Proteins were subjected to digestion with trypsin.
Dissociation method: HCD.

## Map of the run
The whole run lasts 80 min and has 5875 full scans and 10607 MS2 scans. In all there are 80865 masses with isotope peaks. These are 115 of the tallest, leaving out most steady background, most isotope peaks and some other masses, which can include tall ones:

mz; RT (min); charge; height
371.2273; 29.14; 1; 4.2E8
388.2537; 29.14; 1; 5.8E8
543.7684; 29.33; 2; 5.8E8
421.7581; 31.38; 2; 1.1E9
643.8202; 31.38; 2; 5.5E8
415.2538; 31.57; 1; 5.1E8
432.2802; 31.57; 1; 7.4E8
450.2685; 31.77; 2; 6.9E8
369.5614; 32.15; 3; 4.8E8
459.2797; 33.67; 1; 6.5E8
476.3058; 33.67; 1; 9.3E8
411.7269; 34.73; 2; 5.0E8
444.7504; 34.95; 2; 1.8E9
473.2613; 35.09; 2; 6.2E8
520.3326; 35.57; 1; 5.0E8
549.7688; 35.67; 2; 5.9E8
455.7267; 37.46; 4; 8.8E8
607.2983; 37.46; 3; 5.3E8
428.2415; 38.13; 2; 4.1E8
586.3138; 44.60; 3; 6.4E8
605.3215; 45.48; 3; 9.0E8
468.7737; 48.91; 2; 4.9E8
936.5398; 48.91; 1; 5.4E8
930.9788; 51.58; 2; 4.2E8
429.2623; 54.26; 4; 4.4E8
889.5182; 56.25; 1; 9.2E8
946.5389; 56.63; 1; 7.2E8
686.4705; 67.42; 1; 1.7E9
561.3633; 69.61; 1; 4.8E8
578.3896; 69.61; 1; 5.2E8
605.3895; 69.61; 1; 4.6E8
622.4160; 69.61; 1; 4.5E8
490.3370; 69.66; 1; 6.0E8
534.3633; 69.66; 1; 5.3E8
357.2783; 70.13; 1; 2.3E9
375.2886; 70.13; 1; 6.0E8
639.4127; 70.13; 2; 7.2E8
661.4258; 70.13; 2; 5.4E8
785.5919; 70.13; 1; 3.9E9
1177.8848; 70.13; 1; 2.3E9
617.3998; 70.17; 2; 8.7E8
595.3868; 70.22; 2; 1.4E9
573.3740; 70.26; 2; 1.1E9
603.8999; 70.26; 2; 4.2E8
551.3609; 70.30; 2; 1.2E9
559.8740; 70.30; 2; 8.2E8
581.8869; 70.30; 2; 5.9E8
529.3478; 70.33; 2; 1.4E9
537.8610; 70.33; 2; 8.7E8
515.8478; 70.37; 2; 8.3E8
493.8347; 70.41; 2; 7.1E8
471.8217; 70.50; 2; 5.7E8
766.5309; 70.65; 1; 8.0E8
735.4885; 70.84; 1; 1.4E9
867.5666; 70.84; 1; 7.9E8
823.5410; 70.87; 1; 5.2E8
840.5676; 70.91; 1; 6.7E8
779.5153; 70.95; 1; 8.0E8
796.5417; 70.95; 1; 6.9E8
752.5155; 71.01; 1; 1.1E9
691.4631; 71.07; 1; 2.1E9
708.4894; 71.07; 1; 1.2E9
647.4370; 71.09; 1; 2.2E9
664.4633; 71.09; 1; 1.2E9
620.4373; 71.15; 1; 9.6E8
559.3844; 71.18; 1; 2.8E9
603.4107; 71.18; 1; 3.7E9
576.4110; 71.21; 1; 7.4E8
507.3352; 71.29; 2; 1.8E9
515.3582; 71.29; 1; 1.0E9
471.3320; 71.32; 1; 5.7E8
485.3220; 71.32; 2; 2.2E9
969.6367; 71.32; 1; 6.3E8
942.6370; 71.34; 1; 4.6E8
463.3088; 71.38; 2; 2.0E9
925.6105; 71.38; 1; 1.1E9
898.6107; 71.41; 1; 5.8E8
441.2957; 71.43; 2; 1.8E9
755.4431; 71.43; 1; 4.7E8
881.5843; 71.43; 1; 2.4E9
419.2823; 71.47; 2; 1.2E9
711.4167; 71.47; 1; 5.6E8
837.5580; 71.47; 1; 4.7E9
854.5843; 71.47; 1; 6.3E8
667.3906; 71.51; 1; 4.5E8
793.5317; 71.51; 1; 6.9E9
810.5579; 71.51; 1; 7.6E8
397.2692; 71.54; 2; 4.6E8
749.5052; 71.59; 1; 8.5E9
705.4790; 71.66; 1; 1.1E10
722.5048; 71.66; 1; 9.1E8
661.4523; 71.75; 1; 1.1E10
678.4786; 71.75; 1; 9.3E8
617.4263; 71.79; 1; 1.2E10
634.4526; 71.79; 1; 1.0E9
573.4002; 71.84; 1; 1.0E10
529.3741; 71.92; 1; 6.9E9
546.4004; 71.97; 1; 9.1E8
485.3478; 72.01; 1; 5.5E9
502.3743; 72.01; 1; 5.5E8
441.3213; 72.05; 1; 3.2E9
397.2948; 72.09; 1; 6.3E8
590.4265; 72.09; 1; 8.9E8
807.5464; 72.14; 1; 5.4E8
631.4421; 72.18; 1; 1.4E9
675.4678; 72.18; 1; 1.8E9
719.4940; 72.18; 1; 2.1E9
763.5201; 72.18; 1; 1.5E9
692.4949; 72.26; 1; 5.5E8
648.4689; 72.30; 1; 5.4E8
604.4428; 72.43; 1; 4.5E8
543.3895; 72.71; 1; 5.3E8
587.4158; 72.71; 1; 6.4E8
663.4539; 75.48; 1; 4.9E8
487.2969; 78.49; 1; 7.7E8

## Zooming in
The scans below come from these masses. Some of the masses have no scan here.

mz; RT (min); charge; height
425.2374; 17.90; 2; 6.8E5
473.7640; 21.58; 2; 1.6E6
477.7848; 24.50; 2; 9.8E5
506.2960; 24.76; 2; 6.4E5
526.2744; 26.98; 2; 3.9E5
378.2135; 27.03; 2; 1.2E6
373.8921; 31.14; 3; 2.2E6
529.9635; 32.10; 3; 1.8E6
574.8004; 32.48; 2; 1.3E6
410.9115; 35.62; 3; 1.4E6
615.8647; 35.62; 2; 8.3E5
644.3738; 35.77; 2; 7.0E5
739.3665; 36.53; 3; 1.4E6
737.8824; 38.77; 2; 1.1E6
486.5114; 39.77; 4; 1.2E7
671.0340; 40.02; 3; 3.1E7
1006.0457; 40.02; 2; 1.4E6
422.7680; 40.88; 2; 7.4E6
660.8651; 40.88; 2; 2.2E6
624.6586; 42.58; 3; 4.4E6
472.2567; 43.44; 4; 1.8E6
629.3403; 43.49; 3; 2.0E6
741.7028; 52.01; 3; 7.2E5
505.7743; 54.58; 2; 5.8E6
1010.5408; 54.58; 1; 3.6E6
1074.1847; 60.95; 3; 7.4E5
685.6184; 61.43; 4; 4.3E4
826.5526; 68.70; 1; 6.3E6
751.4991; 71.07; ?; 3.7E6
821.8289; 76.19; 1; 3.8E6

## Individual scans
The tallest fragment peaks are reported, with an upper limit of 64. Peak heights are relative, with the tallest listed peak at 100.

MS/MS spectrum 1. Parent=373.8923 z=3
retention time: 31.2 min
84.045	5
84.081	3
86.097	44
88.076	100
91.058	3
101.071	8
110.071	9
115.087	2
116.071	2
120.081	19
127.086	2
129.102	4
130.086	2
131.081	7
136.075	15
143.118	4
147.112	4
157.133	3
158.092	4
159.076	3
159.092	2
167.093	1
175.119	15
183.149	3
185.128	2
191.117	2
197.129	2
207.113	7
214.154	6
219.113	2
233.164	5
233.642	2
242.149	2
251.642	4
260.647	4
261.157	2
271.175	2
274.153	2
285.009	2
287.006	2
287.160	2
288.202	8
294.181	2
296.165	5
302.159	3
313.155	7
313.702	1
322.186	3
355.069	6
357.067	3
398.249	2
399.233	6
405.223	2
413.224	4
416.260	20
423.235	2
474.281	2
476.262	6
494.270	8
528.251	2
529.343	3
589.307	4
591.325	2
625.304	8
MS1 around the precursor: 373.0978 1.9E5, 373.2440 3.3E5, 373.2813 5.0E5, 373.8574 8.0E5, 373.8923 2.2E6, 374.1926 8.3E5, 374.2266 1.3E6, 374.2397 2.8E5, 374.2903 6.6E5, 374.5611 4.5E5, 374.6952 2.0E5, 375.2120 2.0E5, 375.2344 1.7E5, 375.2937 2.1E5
Ion assignments:
175.119: y1
288.202: y2
416.260: y3
529.343: y4
313.702: y5++
185.128: b2
322.186: b3
423.235: b4
494.270: b5
591.325: b6
296.165: b6++
158.092: y1-NH3
271.175: y2-NH3
398.249: y3-H2O
399.233: y3-NH3
405.223: b4-H2O
476.262: b5-H2O
287.160: b6-H2O++
157.133: a2
84.045: imm Q-NH3
86.097: imm L/I
101.071: imm Q
110.071: imm H
Best hit: ALHTAPIQLR
Estimated confidence: 0.99
Competing matches: n/a

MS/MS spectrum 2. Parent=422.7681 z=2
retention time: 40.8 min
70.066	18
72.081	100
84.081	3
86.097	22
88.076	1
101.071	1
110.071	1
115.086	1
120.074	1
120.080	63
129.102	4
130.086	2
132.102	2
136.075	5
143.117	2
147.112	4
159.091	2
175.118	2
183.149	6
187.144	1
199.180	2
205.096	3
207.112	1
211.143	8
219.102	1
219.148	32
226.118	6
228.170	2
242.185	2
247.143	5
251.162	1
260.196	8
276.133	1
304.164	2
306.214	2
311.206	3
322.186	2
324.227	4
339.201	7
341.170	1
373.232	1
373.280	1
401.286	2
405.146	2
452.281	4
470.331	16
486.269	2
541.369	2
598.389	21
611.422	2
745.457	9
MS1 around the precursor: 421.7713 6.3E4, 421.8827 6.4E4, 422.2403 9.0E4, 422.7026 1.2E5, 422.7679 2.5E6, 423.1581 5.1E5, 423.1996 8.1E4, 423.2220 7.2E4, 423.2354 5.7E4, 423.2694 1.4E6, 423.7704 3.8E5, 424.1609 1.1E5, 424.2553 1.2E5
Ion assignments:
147.112: y1
260.196: y2
373.280: y3
470.331: y4
541.369: y5
598.389: y6
745.457: y7
373.232: y7++
247.143: b2
304.164: b3
129.102: y1-H2O
130.086: y1-NH3
242.185: y2-H2O
219.148: a2
183.149: PL-CO internal
205.096: FG internal
211.143: PL internal
226.118: GAP internal
276.133: FGA internal
324.227: PLL internal
339.201: GAPL internal
70.066: imm P
72.081: imm V
84.081: imm K-NH3
86.097: imm L/I
120.080: imm F
Best hit: VFGAPLLK
Estimated confidence: 0.99
Competing matches: n/a

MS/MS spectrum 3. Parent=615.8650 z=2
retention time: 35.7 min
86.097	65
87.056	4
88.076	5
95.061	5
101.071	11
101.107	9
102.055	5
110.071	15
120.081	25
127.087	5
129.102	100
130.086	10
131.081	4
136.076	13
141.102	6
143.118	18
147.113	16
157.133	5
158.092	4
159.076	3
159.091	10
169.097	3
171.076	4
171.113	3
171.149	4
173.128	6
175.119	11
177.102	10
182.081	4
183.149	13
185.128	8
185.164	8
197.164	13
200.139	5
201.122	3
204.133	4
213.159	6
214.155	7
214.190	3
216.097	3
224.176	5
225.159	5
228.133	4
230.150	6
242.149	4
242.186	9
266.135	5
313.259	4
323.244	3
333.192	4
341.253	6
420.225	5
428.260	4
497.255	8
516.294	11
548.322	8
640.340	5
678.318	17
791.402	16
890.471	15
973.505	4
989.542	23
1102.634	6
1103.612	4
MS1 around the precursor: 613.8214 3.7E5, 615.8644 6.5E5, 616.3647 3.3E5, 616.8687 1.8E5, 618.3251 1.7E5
Ion assignments:
147.113: y1
333.192: y2
420.225: y3
678.318: y6
791.402: y7
890.471: y8
989.542: y9
1102.634: y10
242.186: b2
341.253: b3
129.102: y1-H2O
130.086: y1-NH3
224.176: b2-H2O
225.159: b2-NH3
323.244: b3-H2O
101.107: a1
214.190: a2
313.259: a3
86.097: imm L/I
87.056: imm N
159.091: imm W
Best hit: KIVVLGSNSWK
Estimated confidence: 0.99
Competing matches: n/a

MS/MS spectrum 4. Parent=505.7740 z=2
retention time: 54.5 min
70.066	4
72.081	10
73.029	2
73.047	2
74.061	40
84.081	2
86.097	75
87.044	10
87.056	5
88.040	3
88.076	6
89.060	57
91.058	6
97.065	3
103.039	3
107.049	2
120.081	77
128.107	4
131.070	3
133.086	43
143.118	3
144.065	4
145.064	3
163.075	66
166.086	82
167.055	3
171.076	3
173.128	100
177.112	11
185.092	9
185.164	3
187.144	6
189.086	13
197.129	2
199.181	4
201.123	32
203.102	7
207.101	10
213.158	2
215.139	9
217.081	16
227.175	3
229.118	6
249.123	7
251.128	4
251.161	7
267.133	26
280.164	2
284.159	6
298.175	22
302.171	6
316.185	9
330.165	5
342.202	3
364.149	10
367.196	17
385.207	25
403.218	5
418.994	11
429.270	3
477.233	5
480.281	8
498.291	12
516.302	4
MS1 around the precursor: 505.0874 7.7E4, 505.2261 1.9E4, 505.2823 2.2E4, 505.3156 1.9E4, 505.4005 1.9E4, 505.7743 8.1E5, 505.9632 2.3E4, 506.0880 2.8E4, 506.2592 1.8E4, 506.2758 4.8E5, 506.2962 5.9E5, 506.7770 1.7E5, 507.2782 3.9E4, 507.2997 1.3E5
Ion assignments:
166.086: y1
267.133: y2
201.123: b2
302.171: b3
403.218: b4
516.302: b5
249.123: y2-H2O
364.149: y3-H2O
477.233: y4-H2O
284.159: b3-H2O
385.207: b4-H2O
498.291: b5-H2O
173.128: a2
185.092: TT-H2O internal
187.144: IT-CO internal
189.086: DT-CO internal
197.129: IT-H2O internal
199.181: II-CO internal
203.102: TT internal
215.139: IT internal
217.081: DT internal
227.175: II internal
229.118: ID internal
298.175: ITT-H2O internal
316.185: ITT internal
330.165: IDT internal
342.202: IID internal
429.270: ITTI internal
74.061: imm T
86.097: imm L/I
88.040: imm D
120.081: imm F
Best hit: SITTIIDTF
Estimated confidence: 0.99
Competing matches: n/a

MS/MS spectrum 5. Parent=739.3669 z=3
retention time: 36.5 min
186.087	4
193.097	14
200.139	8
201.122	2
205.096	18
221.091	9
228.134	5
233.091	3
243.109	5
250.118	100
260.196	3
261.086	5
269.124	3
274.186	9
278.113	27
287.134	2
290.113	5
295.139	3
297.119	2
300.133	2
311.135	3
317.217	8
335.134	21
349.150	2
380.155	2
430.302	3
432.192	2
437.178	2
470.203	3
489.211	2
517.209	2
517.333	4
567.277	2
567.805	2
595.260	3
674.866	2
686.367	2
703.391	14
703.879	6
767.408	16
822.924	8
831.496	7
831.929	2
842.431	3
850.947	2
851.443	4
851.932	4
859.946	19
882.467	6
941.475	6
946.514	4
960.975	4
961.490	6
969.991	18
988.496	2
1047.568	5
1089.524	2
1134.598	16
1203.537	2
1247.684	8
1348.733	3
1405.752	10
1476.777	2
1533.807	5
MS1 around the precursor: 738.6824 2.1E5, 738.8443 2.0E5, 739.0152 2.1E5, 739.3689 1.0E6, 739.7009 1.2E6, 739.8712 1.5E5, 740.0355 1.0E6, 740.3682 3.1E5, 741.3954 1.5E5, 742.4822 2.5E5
Ion assignments:
260.196: y2
317.217: y3
430.302: y4
517.333: y5
703.391: y7
831.496: y8
946.514: y9
1047.568: y10
1134.598: y11
567.805: y11++
1247.684: y12
1348.733: y13
674.866: y13++
1405.752: y14
1476.777: y15
1533.807: y16
767.408: y16++
859.946: y18++
941.475: y19++
969.991: y20++
278.113: b2
335.134: b3
686.367: y7-NH3
822.924: y17-NH3++
850.947: y18-H2O++
851.443: y18-NH3++
960.975: y20-H2O++
250.118: a2
186.087: GQ internal
193.097: YG-CO internal
201.122: LS internal
221.091: YG internal
243.109: GQG internal
287.134: GAGT internal
349.150: YGQ internal
Best hit: [Carbamidomethyl]-GYGYGQGAGTLSTDKGESLGIK
Estimated confidence: 0.60
Competing matches: n/a

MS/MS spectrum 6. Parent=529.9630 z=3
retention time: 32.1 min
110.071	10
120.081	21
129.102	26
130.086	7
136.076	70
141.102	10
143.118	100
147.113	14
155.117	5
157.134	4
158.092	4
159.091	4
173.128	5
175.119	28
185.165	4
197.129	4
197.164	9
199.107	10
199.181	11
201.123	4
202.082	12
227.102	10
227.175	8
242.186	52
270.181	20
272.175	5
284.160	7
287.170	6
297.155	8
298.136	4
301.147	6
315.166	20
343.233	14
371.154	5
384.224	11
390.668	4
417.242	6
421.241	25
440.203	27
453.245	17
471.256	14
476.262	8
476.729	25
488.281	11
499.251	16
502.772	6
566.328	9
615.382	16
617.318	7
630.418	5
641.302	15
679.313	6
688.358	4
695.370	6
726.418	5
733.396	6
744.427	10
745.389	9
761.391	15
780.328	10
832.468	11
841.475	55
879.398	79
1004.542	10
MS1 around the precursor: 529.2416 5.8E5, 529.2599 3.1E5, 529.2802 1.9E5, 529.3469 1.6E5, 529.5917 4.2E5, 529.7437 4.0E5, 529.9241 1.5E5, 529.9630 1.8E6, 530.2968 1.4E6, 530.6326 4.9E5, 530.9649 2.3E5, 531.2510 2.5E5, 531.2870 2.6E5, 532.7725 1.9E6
Ion assignments:
147.113: y1
343.233: y3
615.382: y6
744.427: y7
841.475: y8
421.241: y8++
1004.542: y9
502.772: y9++
270.181: b2
384.224: b3
471.256: b4
129.102: y1-H2O
130.086: y1-NH3
726.418: y7-H2O
453.245: b4-H2O
566.328: b5-H2O
143.118: a1
242.186: a2
173.128: SL-CO internal
197.129: PV internal
199.107: PE-CO internal
201.123: SL internal
202.082: NS internal
227.102: PE internal
297.155: NSL-H2O internal
315.166: NSL internal
371.154: PEGS internal
499.251: PEGSK internal
136.076: imm Y
Best hit: [Carbamidomethyl]-LVNSLYPEGSKPVK
Estimated confidence: 0.70
Competing matches: n/a

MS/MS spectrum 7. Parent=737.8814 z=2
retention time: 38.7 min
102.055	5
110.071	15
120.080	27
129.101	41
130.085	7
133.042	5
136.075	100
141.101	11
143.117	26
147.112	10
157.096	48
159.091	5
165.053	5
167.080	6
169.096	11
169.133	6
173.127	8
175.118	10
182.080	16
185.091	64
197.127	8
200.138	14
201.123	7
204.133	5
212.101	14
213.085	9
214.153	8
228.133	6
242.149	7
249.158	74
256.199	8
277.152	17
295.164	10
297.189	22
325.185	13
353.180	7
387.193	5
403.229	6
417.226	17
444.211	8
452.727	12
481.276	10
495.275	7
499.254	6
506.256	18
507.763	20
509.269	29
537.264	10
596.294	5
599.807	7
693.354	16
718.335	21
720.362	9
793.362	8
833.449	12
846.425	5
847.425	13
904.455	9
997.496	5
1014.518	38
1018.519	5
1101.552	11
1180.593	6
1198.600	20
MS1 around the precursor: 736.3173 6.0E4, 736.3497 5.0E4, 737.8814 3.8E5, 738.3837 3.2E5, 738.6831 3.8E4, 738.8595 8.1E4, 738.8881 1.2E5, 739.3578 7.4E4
Ion assignments:
182.080: y1
295.164: y2
506.256: y4
718.335: y6
846.425: y7
1014.518: y9
507.763: y9++
1101.552: y10
1198.600: y11
599.807: y11++
277.152: b2
1180.593: b11
997.496: y9-NH3
499.254: y9-NH3++
249.158: a2
297.189: PAK internal
325.185: PNL internal
353.180: PSPA internal
481.276: PSPAK internal
509.269: PAKPD internal
537.264: PDPNL internal
136.075: imm Y
Best hit: YLPSPAKPDPNLY
Estimated confidence: 0.99
Competing matches: n/a

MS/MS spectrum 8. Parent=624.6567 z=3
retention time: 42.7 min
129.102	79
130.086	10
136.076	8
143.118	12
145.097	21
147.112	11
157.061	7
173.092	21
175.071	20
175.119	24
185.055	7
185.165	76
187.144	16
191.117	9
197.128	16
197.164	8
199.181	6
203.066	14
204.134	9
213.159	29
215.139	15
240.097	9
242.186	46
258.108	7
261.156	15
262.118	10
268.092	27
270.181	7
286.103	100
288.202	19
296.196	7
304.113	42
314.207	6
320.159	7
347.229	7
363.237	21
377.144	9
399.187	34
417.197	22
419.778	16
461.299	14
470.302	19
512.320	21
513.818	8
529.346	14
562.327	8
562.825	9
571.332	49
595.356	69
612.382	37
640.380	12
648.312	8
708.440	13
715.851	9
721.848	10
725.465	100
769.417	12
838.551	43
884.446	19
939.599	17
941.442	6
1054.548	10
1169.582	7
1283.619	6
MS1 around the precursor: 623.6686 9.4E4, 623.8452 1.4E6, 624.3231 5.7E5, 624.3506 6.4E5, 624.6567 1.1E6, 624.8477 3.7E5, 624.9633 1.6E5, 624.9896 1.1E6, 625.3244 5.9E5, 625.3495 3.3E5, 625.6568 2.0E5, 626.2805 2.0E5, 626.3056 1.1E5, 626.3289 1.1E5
Ion assignments: no ion series assigned
Best hit: no peptide assigned

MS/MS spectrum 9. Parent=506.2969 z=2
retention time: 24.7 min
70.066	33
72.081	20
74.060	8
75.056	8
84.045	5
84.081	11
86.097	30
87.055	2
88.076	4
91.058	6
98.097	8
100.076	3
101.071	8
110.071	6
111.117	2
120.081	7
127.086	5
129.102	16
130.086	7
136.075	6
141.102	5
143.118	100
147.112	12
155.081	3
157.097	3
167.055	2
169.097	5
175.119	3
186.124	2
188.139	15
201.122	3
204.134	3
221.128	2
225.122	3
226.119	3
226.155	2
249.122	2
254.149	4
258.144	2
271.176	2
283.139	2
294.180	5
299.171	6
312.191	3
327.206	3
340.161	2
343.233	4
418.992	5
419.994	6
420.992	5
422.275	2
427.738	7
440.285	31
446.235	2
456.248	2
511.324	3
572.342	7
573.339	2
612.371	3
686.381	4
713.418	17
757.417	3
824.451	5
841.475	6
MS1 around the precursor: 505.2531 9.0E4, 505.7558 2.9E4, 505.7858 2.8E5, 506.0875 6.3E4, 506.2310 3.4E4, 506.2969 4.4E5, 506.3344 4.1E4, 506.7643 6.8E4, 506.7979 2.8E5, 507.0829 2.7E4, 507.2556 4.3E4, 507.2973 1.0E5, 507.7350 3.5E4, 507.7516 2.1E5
Ion assignments:
147.112: y1
343.233: y3
440.285: y4
511.324: y5
612.371: y6
713.418: y7
841.475: y8
299.171: b2
129.102: y1-H2O
130.086: y1-NH3
422.275: y4-H2O
824.451: y8-NH3
143.118: a1
271.176: a2
141.102: AP-CO internal
169.097: AP internal
294.180: PPV internal
70.066: imm P
72.081: imm V
74.060: imm T
84.045: imm Q-NH3
84.081: imm K-NH3
86.097: imm L/I
101.071: imm Q
Best hit: [Carbamidomethyl]-IQTTAPPVK
Estimated confidence: 0.90
Competing matches: n/a

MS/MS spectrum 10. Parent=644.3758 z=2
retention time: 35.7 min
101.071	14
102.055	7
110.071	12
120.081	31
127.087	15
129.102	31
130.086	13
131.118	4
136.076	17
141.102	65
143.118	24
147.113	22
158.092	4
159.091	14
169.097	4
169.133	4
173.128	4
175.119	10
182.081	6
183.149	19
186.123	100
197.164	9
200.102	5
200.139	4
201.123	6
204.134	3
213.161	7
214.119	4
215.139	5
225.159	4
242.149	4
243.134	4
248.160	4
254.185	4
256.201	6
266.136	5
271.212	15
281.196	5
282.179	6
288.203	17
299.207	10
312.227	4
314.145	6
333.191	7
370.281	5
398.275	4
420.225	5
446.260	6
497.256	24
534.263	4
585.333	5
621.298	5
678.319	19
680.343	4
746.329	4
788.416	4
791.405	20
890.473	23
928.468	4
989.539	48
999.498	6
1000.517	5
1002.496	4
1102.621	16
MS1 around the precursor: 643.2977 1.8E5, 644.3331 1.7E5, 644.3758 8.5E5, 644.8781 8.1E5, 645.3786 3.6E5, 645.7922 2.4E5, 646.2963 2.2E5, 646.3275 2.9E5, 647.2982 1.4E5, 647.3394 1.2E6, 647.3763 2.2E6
Relative to scan 3, this peptide measures about 57.02 Da heavier. The peaks in common include that scan's y1, y2, y3, y6, y7, y8, y9 and y10. Moved by the same mass: that scan's b2 to 299.207, b3 to 398.275.
Ion assignments:
147.113: y1
333.191: y2
420.225: y3
534.263: y4
621.298: y5
678.319: y6
791.405: y7
890.473: y8
989.539: y9
1102.621: y10
186.123: b1
299.207: b2
398.275: b3
129.102: y1-H2O
130.086: y1-NH3
281.196: b2-H2O
282.179: b2-NH3
271.212: a2
370.281: a3
213.161: IV internal
312.227: IVV internal
159.091: imm W
Best hit: [Carbamidomethyl]-KIVVLGSNSWK
Estimated confidence: 0.90
Competing matches: n/a

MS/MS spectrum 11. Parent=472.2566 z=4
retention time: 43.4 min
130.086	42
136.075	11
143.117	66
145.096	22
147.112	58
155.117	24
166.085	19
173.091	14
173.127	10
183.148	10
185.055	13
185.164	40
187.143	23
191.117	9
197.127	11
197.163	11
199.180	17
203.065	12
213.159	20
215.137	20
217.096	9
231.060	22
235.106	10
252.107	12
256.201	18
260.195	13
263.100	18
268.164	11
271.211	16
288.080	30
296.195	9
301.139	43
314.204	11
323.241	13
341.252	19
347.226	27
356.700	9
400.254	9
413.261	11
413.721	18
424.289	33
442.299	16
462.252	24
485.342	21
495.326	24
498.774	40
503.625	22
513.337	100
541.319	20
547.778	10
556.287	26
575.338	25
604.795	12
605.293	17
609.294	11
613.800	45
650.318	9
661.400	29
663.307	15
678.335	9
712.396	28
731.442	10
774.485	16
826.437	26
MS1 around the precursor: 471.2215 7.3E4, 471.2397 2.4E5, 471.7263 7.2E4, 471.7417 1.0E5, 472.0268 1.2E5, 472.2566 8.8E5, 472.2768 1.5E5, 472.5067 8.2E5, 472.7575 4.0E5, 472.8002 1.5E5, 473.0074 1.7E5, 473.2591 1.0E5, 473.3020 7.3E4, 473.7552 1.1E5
Ion assignments:
147.112: y1
260.195: y2
347.226: y3
462.252: y4
575.338: y5
712.396: y6
356.700: y6++
826.437: y7
413.721: y7++
498.774: y9++
556.287: y10++
613.800: y11++
341.252: b3
442.299: b4
513.337: b5
130.086: y1-NH3
547.778: y10-NH3++
604.795: y11-H2O++
605.293: y11-NH3++
678.335: y12-H2O++
323.241: b3-H2O
424.289: b4-H2O
495.326: b5-H2O
485.342: a5
145.096: TA-CO internal
173.091: TA internal
185.055: DS-H2O internal
185.164: VI-CO internal
187.143: IT-CO internal
197.127: IT-H2O internal
203.065: DS internal
213.159: VI internal
215.137: IT internal
231.060: N[Deamidated]D internal
235.106: FN[Deamidated]-CO internal
252.107: NH internal
263.100: FN[Deamidated] internal
288.080: N[Deamidated]DG internal
296.195: VIT-H2O internal
314.204: VIT internal
Best hit: KVITAFN[Deamidated]DGLNHLDSLK
Estimated confidence: 0.99
Competing matches: n/a

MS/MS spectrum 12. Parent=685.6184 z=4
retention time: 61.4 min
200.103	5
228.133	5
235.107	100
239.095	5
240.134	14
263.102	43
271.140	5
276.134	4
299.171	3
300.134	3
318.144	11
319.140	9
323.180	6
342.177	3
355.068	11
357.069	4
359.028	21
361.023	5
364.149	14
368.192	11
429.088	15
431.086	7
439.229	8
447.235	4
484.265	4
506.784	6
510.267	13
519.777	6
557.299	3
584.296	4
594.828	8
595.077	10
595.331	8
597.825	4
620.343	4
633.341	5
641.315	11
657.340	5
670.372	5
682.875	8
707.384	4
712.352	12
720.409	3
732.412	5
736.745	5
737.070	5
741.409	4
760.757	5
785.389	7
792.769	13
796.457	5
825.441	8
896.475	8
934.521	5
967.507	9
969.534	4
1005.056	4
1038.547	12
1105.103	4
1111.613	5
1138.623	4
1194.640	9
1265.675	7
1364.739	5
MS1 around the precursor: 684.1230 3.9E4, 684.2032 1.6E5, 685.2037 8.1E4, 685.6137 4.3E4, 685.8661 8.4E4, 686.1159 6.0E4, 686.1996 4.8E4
Ion assignments:
319.140: y2
447.235: y3
641.315: y4
712.352: y5
825.441: y6
896.475: y7
967.507: y8
484.265: y8++
1038.547: y9
519.777: y9++
1194.640: y11
597.825: y11++
1265.675: y12
633.341: y12++
1364.739: y13
682.875: y13++
732.412: y14++
796.457: y15++
969.534: y18++
1005.056: y19++
670.372: y19+++
736.745: y21+++
792.769: y23+++
594.828: y23++++
263.102: b2
364.149: b3
235.107: a2
200.103: AQ internal
228.133: VAG internal
240.134: PAA internal
271.140: AAQ internal
276.134: FQ internal
299.171: AGVA internal
323.180: H[Carbamidomethyl]K internal
342.177: AAQA internal
368.192: PAAQ internal
439.229: PAAQA internal
510.267: PAAQAA internal
595.077: y23++++ 13C
595.331: y23++++ 13C2
Best hit: DFTPAAQAAFQKVVAGVAAALAH[Carbamidomethyl]KYH
Estimated confidence: 0.40
Competing matches: n/a

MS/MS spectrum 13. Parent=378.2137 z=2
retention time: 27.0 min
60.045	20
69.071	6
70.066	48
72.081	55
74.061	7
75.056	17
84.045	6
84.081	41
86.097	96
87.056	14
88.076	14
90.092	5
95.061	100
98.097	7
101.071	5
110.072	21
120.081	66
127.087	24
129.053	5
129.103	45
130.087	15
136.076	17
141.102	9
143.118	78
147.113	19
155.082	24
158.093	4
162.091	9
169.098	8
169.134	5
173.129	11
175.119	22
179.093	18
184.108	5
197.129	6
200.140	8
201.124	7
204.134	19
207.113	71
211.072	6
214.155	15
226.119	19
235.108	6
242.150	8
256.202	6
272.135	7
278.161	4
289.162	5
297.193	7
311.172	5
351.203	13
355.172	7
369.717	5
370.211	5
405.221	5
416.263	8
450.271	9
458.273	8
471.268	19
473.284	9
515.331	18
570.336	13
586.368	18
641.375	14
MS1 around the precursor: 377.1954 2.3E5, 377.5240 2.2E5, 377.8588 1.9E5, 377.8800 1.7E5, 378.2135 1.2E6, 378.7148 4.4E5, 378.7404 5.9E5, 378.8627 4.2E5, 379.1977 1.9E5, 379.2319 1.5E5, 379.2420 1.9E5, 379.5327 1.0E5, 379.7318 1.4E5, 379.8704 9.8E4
Ion assignments:
147.113: y1
204.134: y2
169.098: b2
129.103: y1-H2O
130.087: y1-NH3
141.102: a2
70.066: imm P
72.081: imm V
84.081: imm K-NH3
110.072: imm H
120.081: imm F
Best hit: APVFHGK
Estimated confidence: 0.35
Competing matches: GAGPGGALR, 0.15
More than one peptide fits the precursor and some of the fragments.

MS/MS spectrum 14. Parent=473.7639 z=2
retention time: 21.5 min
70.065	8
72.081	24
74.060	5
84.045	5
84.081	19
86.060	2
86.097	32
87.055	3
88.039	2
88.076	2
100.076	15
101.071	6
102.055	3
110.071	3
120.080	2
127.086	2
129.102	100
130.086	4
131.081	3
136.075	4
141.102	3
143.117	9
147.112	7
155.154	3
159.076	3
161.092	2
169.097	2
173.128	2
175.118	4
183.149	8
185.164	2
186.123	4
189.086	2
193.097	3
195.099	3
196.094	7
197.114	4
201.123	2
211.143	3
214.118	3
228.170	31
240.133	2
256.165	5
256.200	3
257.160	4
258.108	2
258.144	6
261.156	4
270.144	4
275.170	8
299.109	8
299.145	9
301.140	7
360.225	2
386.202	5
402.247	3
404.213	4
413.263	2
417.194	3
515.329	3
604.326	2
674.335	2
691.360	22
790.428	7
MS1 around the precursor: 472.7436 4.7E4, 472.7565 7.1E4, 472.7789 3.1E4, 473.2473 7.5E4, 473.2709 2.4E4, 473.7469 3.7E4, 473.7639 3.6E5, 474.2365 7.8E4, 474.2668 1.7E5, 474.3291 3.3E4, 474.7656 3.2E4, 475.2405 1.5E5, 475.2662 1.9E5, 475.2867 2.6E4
Ion assignments:
147.112: y1
275.170: y2
404.213: y3
604.326: y5
691.360: y6
790.428: y7
256.165: b2
130.086: y1-NH3
257.160: y2-H2O
258.144: y2-NH3
386.202: y3-H2O
674.335: y6-NH3
129.102: a1
228.170: a2
173.128: SI-CO internal
201.123: SI internal
258.108: EQ internal
417.194: SSIE internal
72.081: imm V
84.045: imm E-H2O
84.081: imm K-NH3
86.097: imm L/I
101.071: imm Q
102.055: imm E
Best hit: [Carbamidomethyl]-VVSSIEQK
Estimated confidence: 0.90
Competing matches: n/a

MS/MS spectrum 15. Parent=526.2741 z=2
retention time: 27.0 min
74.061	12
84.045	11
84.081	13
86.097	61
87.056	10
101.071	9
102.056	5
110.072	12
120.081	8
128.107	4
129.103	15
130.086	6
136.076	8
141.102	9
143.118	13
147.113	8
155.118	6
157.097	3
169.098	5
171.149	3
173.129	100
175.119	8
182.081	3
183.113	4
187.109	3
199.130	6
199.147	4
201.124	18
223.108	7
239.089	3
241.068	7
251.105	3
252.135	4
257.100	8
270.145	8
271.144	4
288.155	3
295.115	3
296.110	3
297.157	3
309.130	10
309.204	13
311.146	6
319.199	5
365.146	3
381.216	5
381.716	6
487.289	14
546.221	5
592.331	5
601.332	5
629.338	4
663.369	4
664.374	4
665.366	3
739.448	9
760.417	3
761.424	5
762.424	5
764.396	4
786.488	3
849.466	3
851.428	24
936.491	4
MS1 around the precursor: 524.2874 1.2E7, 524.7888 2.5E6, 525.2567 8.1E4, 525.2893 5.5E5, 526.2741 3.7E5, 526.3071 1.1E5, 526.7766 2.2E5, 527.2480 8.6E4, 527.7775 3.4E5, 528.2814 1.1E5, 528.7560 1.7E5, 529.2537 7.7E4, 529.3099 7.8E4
Ion assignments:
147.113: y1
319.199: y3
487.289: y5
601.332: y6
764.396: y7
851.428: y8
201.124: b2
288.155: b3
129.103: y1-H2O
130.086: y1-NH3
183.113: b2-H2O
270.145: b3-H2O
173.129: a2
141.102: PA-CO internal
169.098: PA internal
223.108: SY-CO internal
251.105: SY internal
365.146: SYN internal
74.061: imm T
84.081: imm K-NH3
86.097: imm L/I
87.056: imm N
136.076: imm Y
Best hit: SISYNPATAK
Estimated confidence: 0.99
Competing matches: n/a

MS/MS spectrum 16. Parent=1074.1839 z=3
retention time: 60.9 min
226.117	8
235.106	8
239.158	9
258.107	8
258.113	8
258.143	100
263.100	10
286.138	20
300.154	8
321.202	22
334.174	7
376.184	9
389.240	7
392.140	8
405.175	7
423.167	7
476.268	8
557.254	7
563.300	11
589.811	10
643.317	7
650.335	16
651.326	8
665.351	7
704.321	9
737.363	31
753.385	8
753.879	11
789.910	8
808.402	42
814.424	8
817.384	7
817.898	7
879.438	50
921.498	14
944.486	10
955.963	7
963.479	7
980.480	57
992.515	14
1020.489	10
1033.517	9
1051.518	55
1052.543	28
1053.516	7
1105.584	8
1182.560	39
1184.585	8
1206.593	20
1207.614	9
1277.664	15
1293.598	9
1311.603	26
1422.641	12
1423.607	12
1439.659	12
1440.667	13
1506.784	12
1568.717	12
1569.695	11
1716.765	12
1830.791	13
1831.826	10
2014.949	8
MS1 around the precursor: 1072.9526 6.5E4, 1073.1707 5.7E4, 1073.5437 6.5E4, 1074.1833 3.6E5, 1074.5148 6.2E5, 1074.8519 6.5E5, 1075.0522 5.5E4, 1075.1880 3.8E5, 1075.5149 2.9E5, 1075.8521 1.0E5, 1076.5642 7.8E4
Ion assignments:
389.240: y3
476.268: y4
563.300: y5
650.335: y6
737.363: y7
808.402: y8
879.438: y9
980.480: y10
1051.518: y11
1182.560: y12
1311.603: y13
1439.659: y14
1568.717: y15
1830.791: y17
2014.949: y19
286.138: b2
944.486: b7
1206.593: b9
1277.664: b10
753.385: b12++
1033.517: y11-H2O
1293.598: y13-H2O
1422.641: y14-NH3
817.898: b13-H2O++
258.143: a2
235.106: DF-CO internal
258.107: EQ internal
263.100: DF internal
300.154: ALD internal
334.174: YVA internal
376.184: LDF internal
405.175: FEQ internal
423.167: C[Carbamidomethyl]YV internal
1440.667: y14 13C
Best hit: [Carbamidomethyl]-DIKEKLC[Carbamidomethyl]YVALDFEQEMATAASSSSLEK
Estimated confidence: 0.70
Competing matches: n/a

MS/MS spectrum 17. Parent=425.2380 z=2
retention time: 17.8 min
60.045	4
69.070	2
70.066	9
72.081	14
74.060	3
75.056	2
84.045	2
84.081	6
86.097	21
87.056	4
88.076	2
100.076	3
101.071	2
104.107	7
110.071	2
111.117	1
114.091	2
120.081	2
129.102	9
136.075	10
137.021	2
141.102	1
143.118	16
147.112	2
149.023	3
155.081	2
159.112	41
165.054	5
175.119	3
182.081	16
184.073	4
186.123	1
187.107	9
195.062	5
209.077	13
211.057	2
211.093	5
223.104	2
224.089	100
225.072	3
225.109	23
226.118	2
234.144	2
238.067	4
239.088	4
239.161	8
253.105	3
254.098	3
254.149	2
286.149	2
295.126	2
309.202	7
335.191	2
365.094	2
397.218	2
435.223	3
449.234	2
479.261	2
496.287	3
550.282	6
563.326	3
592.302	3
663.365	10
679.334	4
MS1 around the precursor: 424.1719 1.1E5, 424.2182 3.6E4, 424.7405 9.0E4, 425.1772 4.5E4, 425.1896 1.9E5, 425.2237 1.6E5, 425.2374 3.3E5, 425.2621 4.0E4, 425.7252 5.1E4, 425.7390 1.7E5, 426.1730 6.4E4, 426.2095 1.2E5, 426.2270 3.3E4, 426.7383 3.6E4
Ion assignments:
147.112: y1
234.144: y2
335.191: y3
449.234: y4
550.282: y5
663.365: y6
187.107: b2
129.102: y1-H2O
60.045: a1
159.112: a2
72.081: imm V
74.060: imm T
84.081: imm K-NH3
86.097: imm L/I
87.056: imm N
Best hit: SVITNTSK
Estimated confidence: 0.90
Competing matches: n/a

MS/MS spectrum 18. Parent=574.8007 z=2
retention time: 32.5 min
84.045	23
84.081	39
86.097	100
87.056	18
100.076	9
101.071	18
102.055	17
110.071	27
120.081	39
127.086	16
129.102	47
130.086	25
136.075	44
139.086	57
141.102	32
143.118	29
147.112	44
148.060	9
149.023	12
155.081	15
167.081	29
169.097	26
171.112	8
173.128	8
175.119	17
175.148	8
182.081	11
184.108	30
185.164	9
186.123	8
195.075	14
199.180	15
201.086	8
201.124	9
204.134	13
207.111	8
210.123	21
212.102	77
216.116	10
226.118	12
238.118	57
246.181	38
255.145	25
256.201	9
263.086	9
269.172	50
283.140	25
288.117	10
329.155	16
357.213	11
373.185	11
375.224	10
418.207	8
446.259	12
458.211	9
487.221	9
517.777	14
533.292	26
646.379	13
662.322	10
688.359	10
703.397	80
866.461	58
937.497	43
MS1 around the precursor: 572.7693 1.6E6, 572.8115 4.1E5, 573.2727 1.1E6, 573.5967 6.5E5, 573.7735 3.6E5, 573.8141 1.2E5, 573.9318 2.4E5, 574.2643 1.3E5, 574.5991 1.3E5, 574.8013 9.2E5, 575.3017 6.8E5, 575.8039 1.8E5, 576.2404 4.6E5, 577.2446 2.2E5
Ion assignments:
147.112: y1
246.181: y2
375.224: y3
446.259: y4
533.292: y5
646.379: y6
703.397: y7
866.461: y8
937.497: y9
517.777: y10++
212.102: b2
283.140: b3
129.102: y1-H2O
130.086: y1-NH3
357.213: y3-H2O
87.056: a1
184.108: a2
255.145: a3
141.102: PA-CO internal
143.118: GL-CO internal
169.097: PA internal
171.112: GL internal
173.128: LS-CO internal
201.086: AE internal
201.124: LS internal
288.117: SAE internal
84.045: imm E-H2O
84.081: imm K-NH3
86.097: imm L/I
102.055: imm E
136.075: imm Y
Best hit: [Carbamidomethyl]-GPAYGLSAEVK
Estimated confidence: 0.80
Competing matches: n/a

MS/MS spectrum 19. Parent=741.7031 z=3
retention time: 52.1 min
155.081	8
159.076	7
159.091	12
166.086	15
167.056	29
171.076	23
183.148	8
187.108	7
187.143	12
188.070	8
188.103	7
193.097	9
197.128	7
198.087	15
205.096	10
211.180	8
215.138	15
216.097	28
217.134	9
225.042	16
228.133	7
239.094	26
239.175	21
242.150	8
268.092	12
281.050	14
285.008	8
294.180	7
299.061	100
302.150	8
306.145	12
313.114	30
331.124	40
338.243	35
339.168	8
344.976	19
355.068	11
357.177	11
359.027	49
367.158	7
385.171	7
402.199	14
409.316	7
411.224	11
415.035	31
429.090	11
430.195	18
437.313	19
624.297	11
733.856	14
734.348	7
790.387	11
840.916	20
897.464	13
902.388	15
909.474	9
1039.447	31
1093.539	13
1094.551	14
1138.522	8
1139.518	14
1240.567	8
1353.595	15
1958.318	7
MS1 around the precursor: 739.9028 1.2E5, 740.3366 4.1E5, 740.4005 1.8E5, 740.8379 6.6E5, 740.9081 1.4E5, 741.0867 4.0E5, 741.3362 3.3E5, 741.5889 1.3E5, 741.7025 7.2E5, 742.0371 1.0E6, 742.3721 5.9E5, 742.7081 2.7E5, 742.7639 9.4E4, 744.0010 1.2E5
Ion assignments:
294.180: y2
624.297: y5
902.388: y7
1039.447: y8
1138.522: y9
1353.595: y11
733.856: y12++
790.387: y13++
840.916: y14++
897.464: y15++
216.097: b2
331.124: b3
430.195: b4
198.087: b2-H2O
313.114: b3-H2O
188.103: a2
402.199: a4
Best hit: [Carbamidomethyl]-GTDVITLLNTVHYDSDQFK
Estimated confidence: 0.70
Competing matches: n/a

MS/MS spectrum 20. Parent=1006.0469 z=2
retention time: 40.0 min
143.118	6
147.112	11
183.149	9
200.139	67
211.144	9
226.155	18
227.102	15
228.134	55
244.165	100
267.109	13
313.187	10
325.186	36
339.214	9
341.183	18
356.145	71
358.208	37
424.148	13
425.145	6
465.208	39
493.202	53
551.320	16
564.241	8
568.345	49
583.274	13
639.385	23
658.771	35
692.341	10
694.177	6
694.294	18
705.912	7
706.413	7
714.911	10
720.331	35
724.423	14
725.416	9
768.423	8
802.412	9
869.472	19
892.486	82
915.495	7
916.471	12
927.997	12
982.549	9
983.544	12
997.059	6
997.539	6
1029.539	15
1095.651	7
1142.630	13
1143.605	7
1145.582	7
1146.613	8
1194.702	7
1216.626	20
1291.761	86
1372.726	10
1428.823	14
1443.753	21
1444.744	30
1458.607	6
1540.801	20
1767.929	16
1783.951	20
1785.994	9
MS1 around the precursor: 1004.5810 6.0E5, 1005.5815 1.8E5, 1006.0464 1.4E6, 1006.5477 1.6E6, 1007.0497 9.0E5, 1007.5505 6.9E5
Ion assignments:
147.112: y1
244.165: y2
358.208: y3
568.345: y5
639.385: y6
768.423: y7
869.472: y8
982.549: y9
1095.651: y10
1194.702: y11
1291.761: y12
1428.823: y13
714.911: y13++
1783.951: y16
892.486: y16++
927.997: y17++
228.134: b2
325.186: b3
583.274: b5
720.331: b6
1029.539: b9
1142.630: b10
1372.726: b12
1443.753: b13
1540.801: b14
1767.929: b16
226.155: y2-H2O
341.183: y3-NH3
551.320: y5-NH3
705.912: y13-H2O++
706.413: y13-NH3++
200.139: a2
997.059: precursor-H2O++
997.539: precursor-NH3++
183.149: PL-CO internal
211.144: PL internal
227.102: PE internal
267.109: EH internal
356.145: PEE internal
493.202: PEEH internal
Best hit: [Carbamidomethyl]-VAPEEHPVLLTEAPLNPK
Estimated confidence: 0.90
Competing matches: n/a

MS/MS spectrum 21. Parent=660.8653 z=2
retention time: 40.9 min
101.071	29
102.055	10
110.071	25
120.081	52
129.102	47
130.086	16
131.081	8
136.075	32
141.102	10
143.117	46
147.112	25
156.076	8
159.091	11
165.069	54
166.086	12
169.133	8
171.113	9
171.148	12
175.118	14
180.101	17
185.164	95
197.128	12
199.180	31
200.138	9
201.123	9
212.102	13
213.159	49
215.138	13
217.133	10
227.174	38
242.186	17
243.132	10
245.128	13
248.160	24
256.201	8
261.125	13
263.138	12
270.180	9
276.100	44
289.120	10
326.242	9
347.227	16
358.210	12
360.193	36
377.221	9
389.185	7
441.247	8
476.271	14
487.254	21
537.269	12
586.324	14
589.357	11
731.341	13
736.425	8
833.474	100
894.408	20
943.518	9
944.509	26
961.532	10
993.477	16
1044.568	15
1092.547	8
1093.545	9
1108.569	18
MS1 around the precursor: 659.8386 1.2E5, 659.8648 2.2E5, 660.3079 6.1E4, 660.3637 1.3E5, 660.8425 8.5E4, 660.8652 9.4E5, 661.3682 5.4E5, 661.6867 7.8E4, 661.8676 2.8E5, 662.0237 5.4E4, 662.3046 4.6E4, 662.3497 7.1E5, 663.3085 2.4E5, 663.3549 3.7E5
Ion assignments:
147.112: y1
248.160: y2
347.227: y3
476.271: y4
589.357: y5
736.425: y6
833.474: y7
961.532: y8
1108.569: y9
213.159: b2
360.193: b3
129.102: y1-H2O
130.086: y1-NH3
943.518: y8-H2O
944.509: y8-NH3
1044.568: y9-CH4SO
185.164: a2
358.210: PFL internal
389.185: IM[Oxidation]Q internal
487.254: PFLE internal
586.324: PFLEV internal
101.071: imm Q
102.055: imm E
120.081: imm F
Best hit: VIM[Oxidation]QPFLEVTK
Estimated confidence: 0.99
Competing matches: n/a

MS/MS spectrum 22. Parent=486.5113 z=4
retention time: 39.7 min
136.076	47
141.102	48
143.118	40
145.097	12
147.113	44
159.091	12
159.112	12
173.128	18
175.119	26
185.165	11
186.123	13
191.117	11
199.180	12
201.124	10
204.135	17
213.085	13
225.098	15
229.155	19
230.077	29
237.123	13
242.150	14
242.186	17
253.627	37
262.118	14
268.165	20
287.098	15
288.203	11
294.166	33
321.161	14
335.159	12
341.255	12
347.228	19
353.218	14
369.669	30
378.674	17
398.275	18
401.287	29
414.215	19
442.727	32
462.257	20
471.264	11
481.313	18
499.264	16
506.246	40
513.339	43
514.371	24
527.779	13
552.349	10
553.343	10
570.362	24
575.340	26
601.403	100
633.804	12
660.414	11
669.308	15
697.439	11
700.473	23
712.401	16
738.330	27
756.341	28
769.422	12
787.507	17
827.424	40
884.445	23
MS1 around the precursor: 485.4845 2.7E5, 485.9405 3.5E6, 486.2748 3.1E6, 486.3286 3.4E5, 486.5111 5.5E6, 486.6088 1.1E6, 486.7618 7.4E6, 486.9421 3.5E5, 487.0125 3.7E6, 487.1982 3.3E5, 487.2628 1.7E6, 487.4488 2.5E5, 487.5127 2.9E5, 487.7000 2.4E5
Ion assignments:
147.113: y1
347.228: y3
462.257: y4
575.340: y5
712.401: y6
527.779: y9++
341.255: b3
513.339: b5
660.414: b6
242.186: y2-H2O
633.804: y11-NH3++
Best hit: KVITAFNDDLNHLDSLK
Estimated confidence: 0.99
Competing matches: n/a

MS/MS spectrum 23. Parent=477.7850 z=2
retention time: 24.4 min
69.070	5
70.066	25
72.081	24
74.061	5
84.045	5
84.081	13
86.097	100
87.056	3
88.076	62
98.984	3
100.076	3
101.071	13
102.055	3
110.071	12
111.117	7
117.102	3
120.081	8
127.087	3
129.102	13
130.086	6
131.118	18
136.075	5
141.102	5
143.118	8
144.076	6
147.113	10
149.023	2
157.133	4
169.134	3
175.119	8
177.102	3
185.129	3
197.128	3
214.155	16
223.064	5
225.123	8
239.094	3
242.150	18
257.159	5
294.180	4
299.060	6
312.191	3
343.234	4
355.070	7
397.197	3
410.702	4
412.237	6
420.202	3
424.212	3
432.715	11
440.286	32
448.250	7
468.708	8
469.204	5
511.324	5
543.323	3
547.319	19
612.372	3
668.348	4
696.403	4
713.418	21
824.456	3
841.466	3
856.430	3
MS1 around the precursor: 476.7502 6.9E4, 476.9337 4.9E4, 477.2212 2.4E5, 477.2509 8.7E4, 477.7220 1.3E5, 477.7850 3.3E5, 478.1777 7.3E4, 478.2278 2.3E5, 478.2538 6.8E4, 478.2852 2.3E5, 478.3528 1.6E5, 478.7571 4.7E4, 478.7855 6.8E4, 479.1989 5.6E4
Compared with scan 9, the neutral mass is about 57.02 Da lighter. Recurring here: scan 9's y1, y3, y4, y5, y6 and y7. Moved by the same mass: that scan's b2 to 242.150.
Ion assignments:
147.113: y1
343.234: y3
440.286: y4
511.324: y5
612.372: y6
713.418: y7
242.150: b2
129.102: y1-H2O
130.086: y1-NH3
824.456: y8-NH3
412.237: y8-H2O++
225.123: b2-NH3
214.155: a2
169.134: PV-CO internal
197.128: PV internal
294.180: PPV internal
70.066: imm P
72.081: imm V
74.061: imm T
84.045: imm Q-NH3
84.081: imm K-NH3
86.097: imm L/I
101.071: imm Q
Best hit: IQTTAPPVK
Estimated confidence: 0.99
Competing matches: n/a

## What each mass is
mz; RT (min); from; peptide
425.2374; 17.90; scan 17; SVITNTSK
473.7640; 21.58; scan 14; [Carbamidomethyl]-VVSSIEQK
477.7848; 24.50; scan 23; IQTTAPPVK
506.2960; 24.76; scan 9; [Carbamidomethyl]-IQTTAPPVK
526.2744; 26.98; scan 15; SISYNPATAK
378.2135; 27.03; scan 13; APVFHGK (only a guess)
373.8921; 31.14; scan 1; ALHTAPIQLR
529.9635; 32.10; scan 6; [Carbamidomethyl]-LVNSLYPEGSKPVK (uncertain)
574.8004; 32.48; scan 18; [Carbamidomethyl]-GPAYGLSAEVK (uncertain)
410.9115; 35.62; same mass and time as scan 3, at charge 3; KIVVLGSNSWK
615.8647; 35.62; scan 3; KIVVLGSNSWK
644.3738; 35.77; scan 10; [Carbamidomethyl]-KIVVLGSNSWK
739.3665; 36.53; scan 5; [Carbamidomethyl]-GYGYGQGAGTLSTDKGESLGIK (uncertain)
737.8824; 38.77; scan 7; YLPSPAKPDPNLY
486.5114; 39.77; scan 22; KVITAFNDDLNHLDSLK
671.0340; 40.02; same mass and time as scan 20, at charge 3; [Carbamidomethyl]-VAPEEHPVLLTEAPLNPK
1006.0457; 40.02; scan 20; [Carbamidomethyl]-VAPEEHPVLLTEAPLNPK
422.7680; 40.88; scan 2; VFGAPLLK
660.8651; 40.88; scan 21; VIM[Oxidation]QPFLEVTK
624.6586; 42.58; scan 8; not assigned
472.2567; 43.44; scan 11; KVITAFN[Deamidated]DGLNHLDSLK
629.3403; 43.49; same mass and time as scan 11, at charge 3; KVITAFN[Deamidated]DGLNHLDSLK
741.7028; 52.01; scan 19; [Carbamidomethyl]-GTDVITLLNTVHYDSDQFK (uncertain)
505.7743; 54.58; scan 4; SITTIIDTF
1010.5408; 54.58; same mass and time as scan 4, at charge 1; SITTIIDTF
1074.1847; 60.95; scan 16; [Carbamidomethyl]-DIKEKLC[Carbamidomethyl]YVALDFEQEMATAASSSSLEK (uncertain)
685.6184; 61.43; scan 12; DFTPAAQAAFQKVVAGVAAALAH[Carbamidomethyl]KYH (only a guess)
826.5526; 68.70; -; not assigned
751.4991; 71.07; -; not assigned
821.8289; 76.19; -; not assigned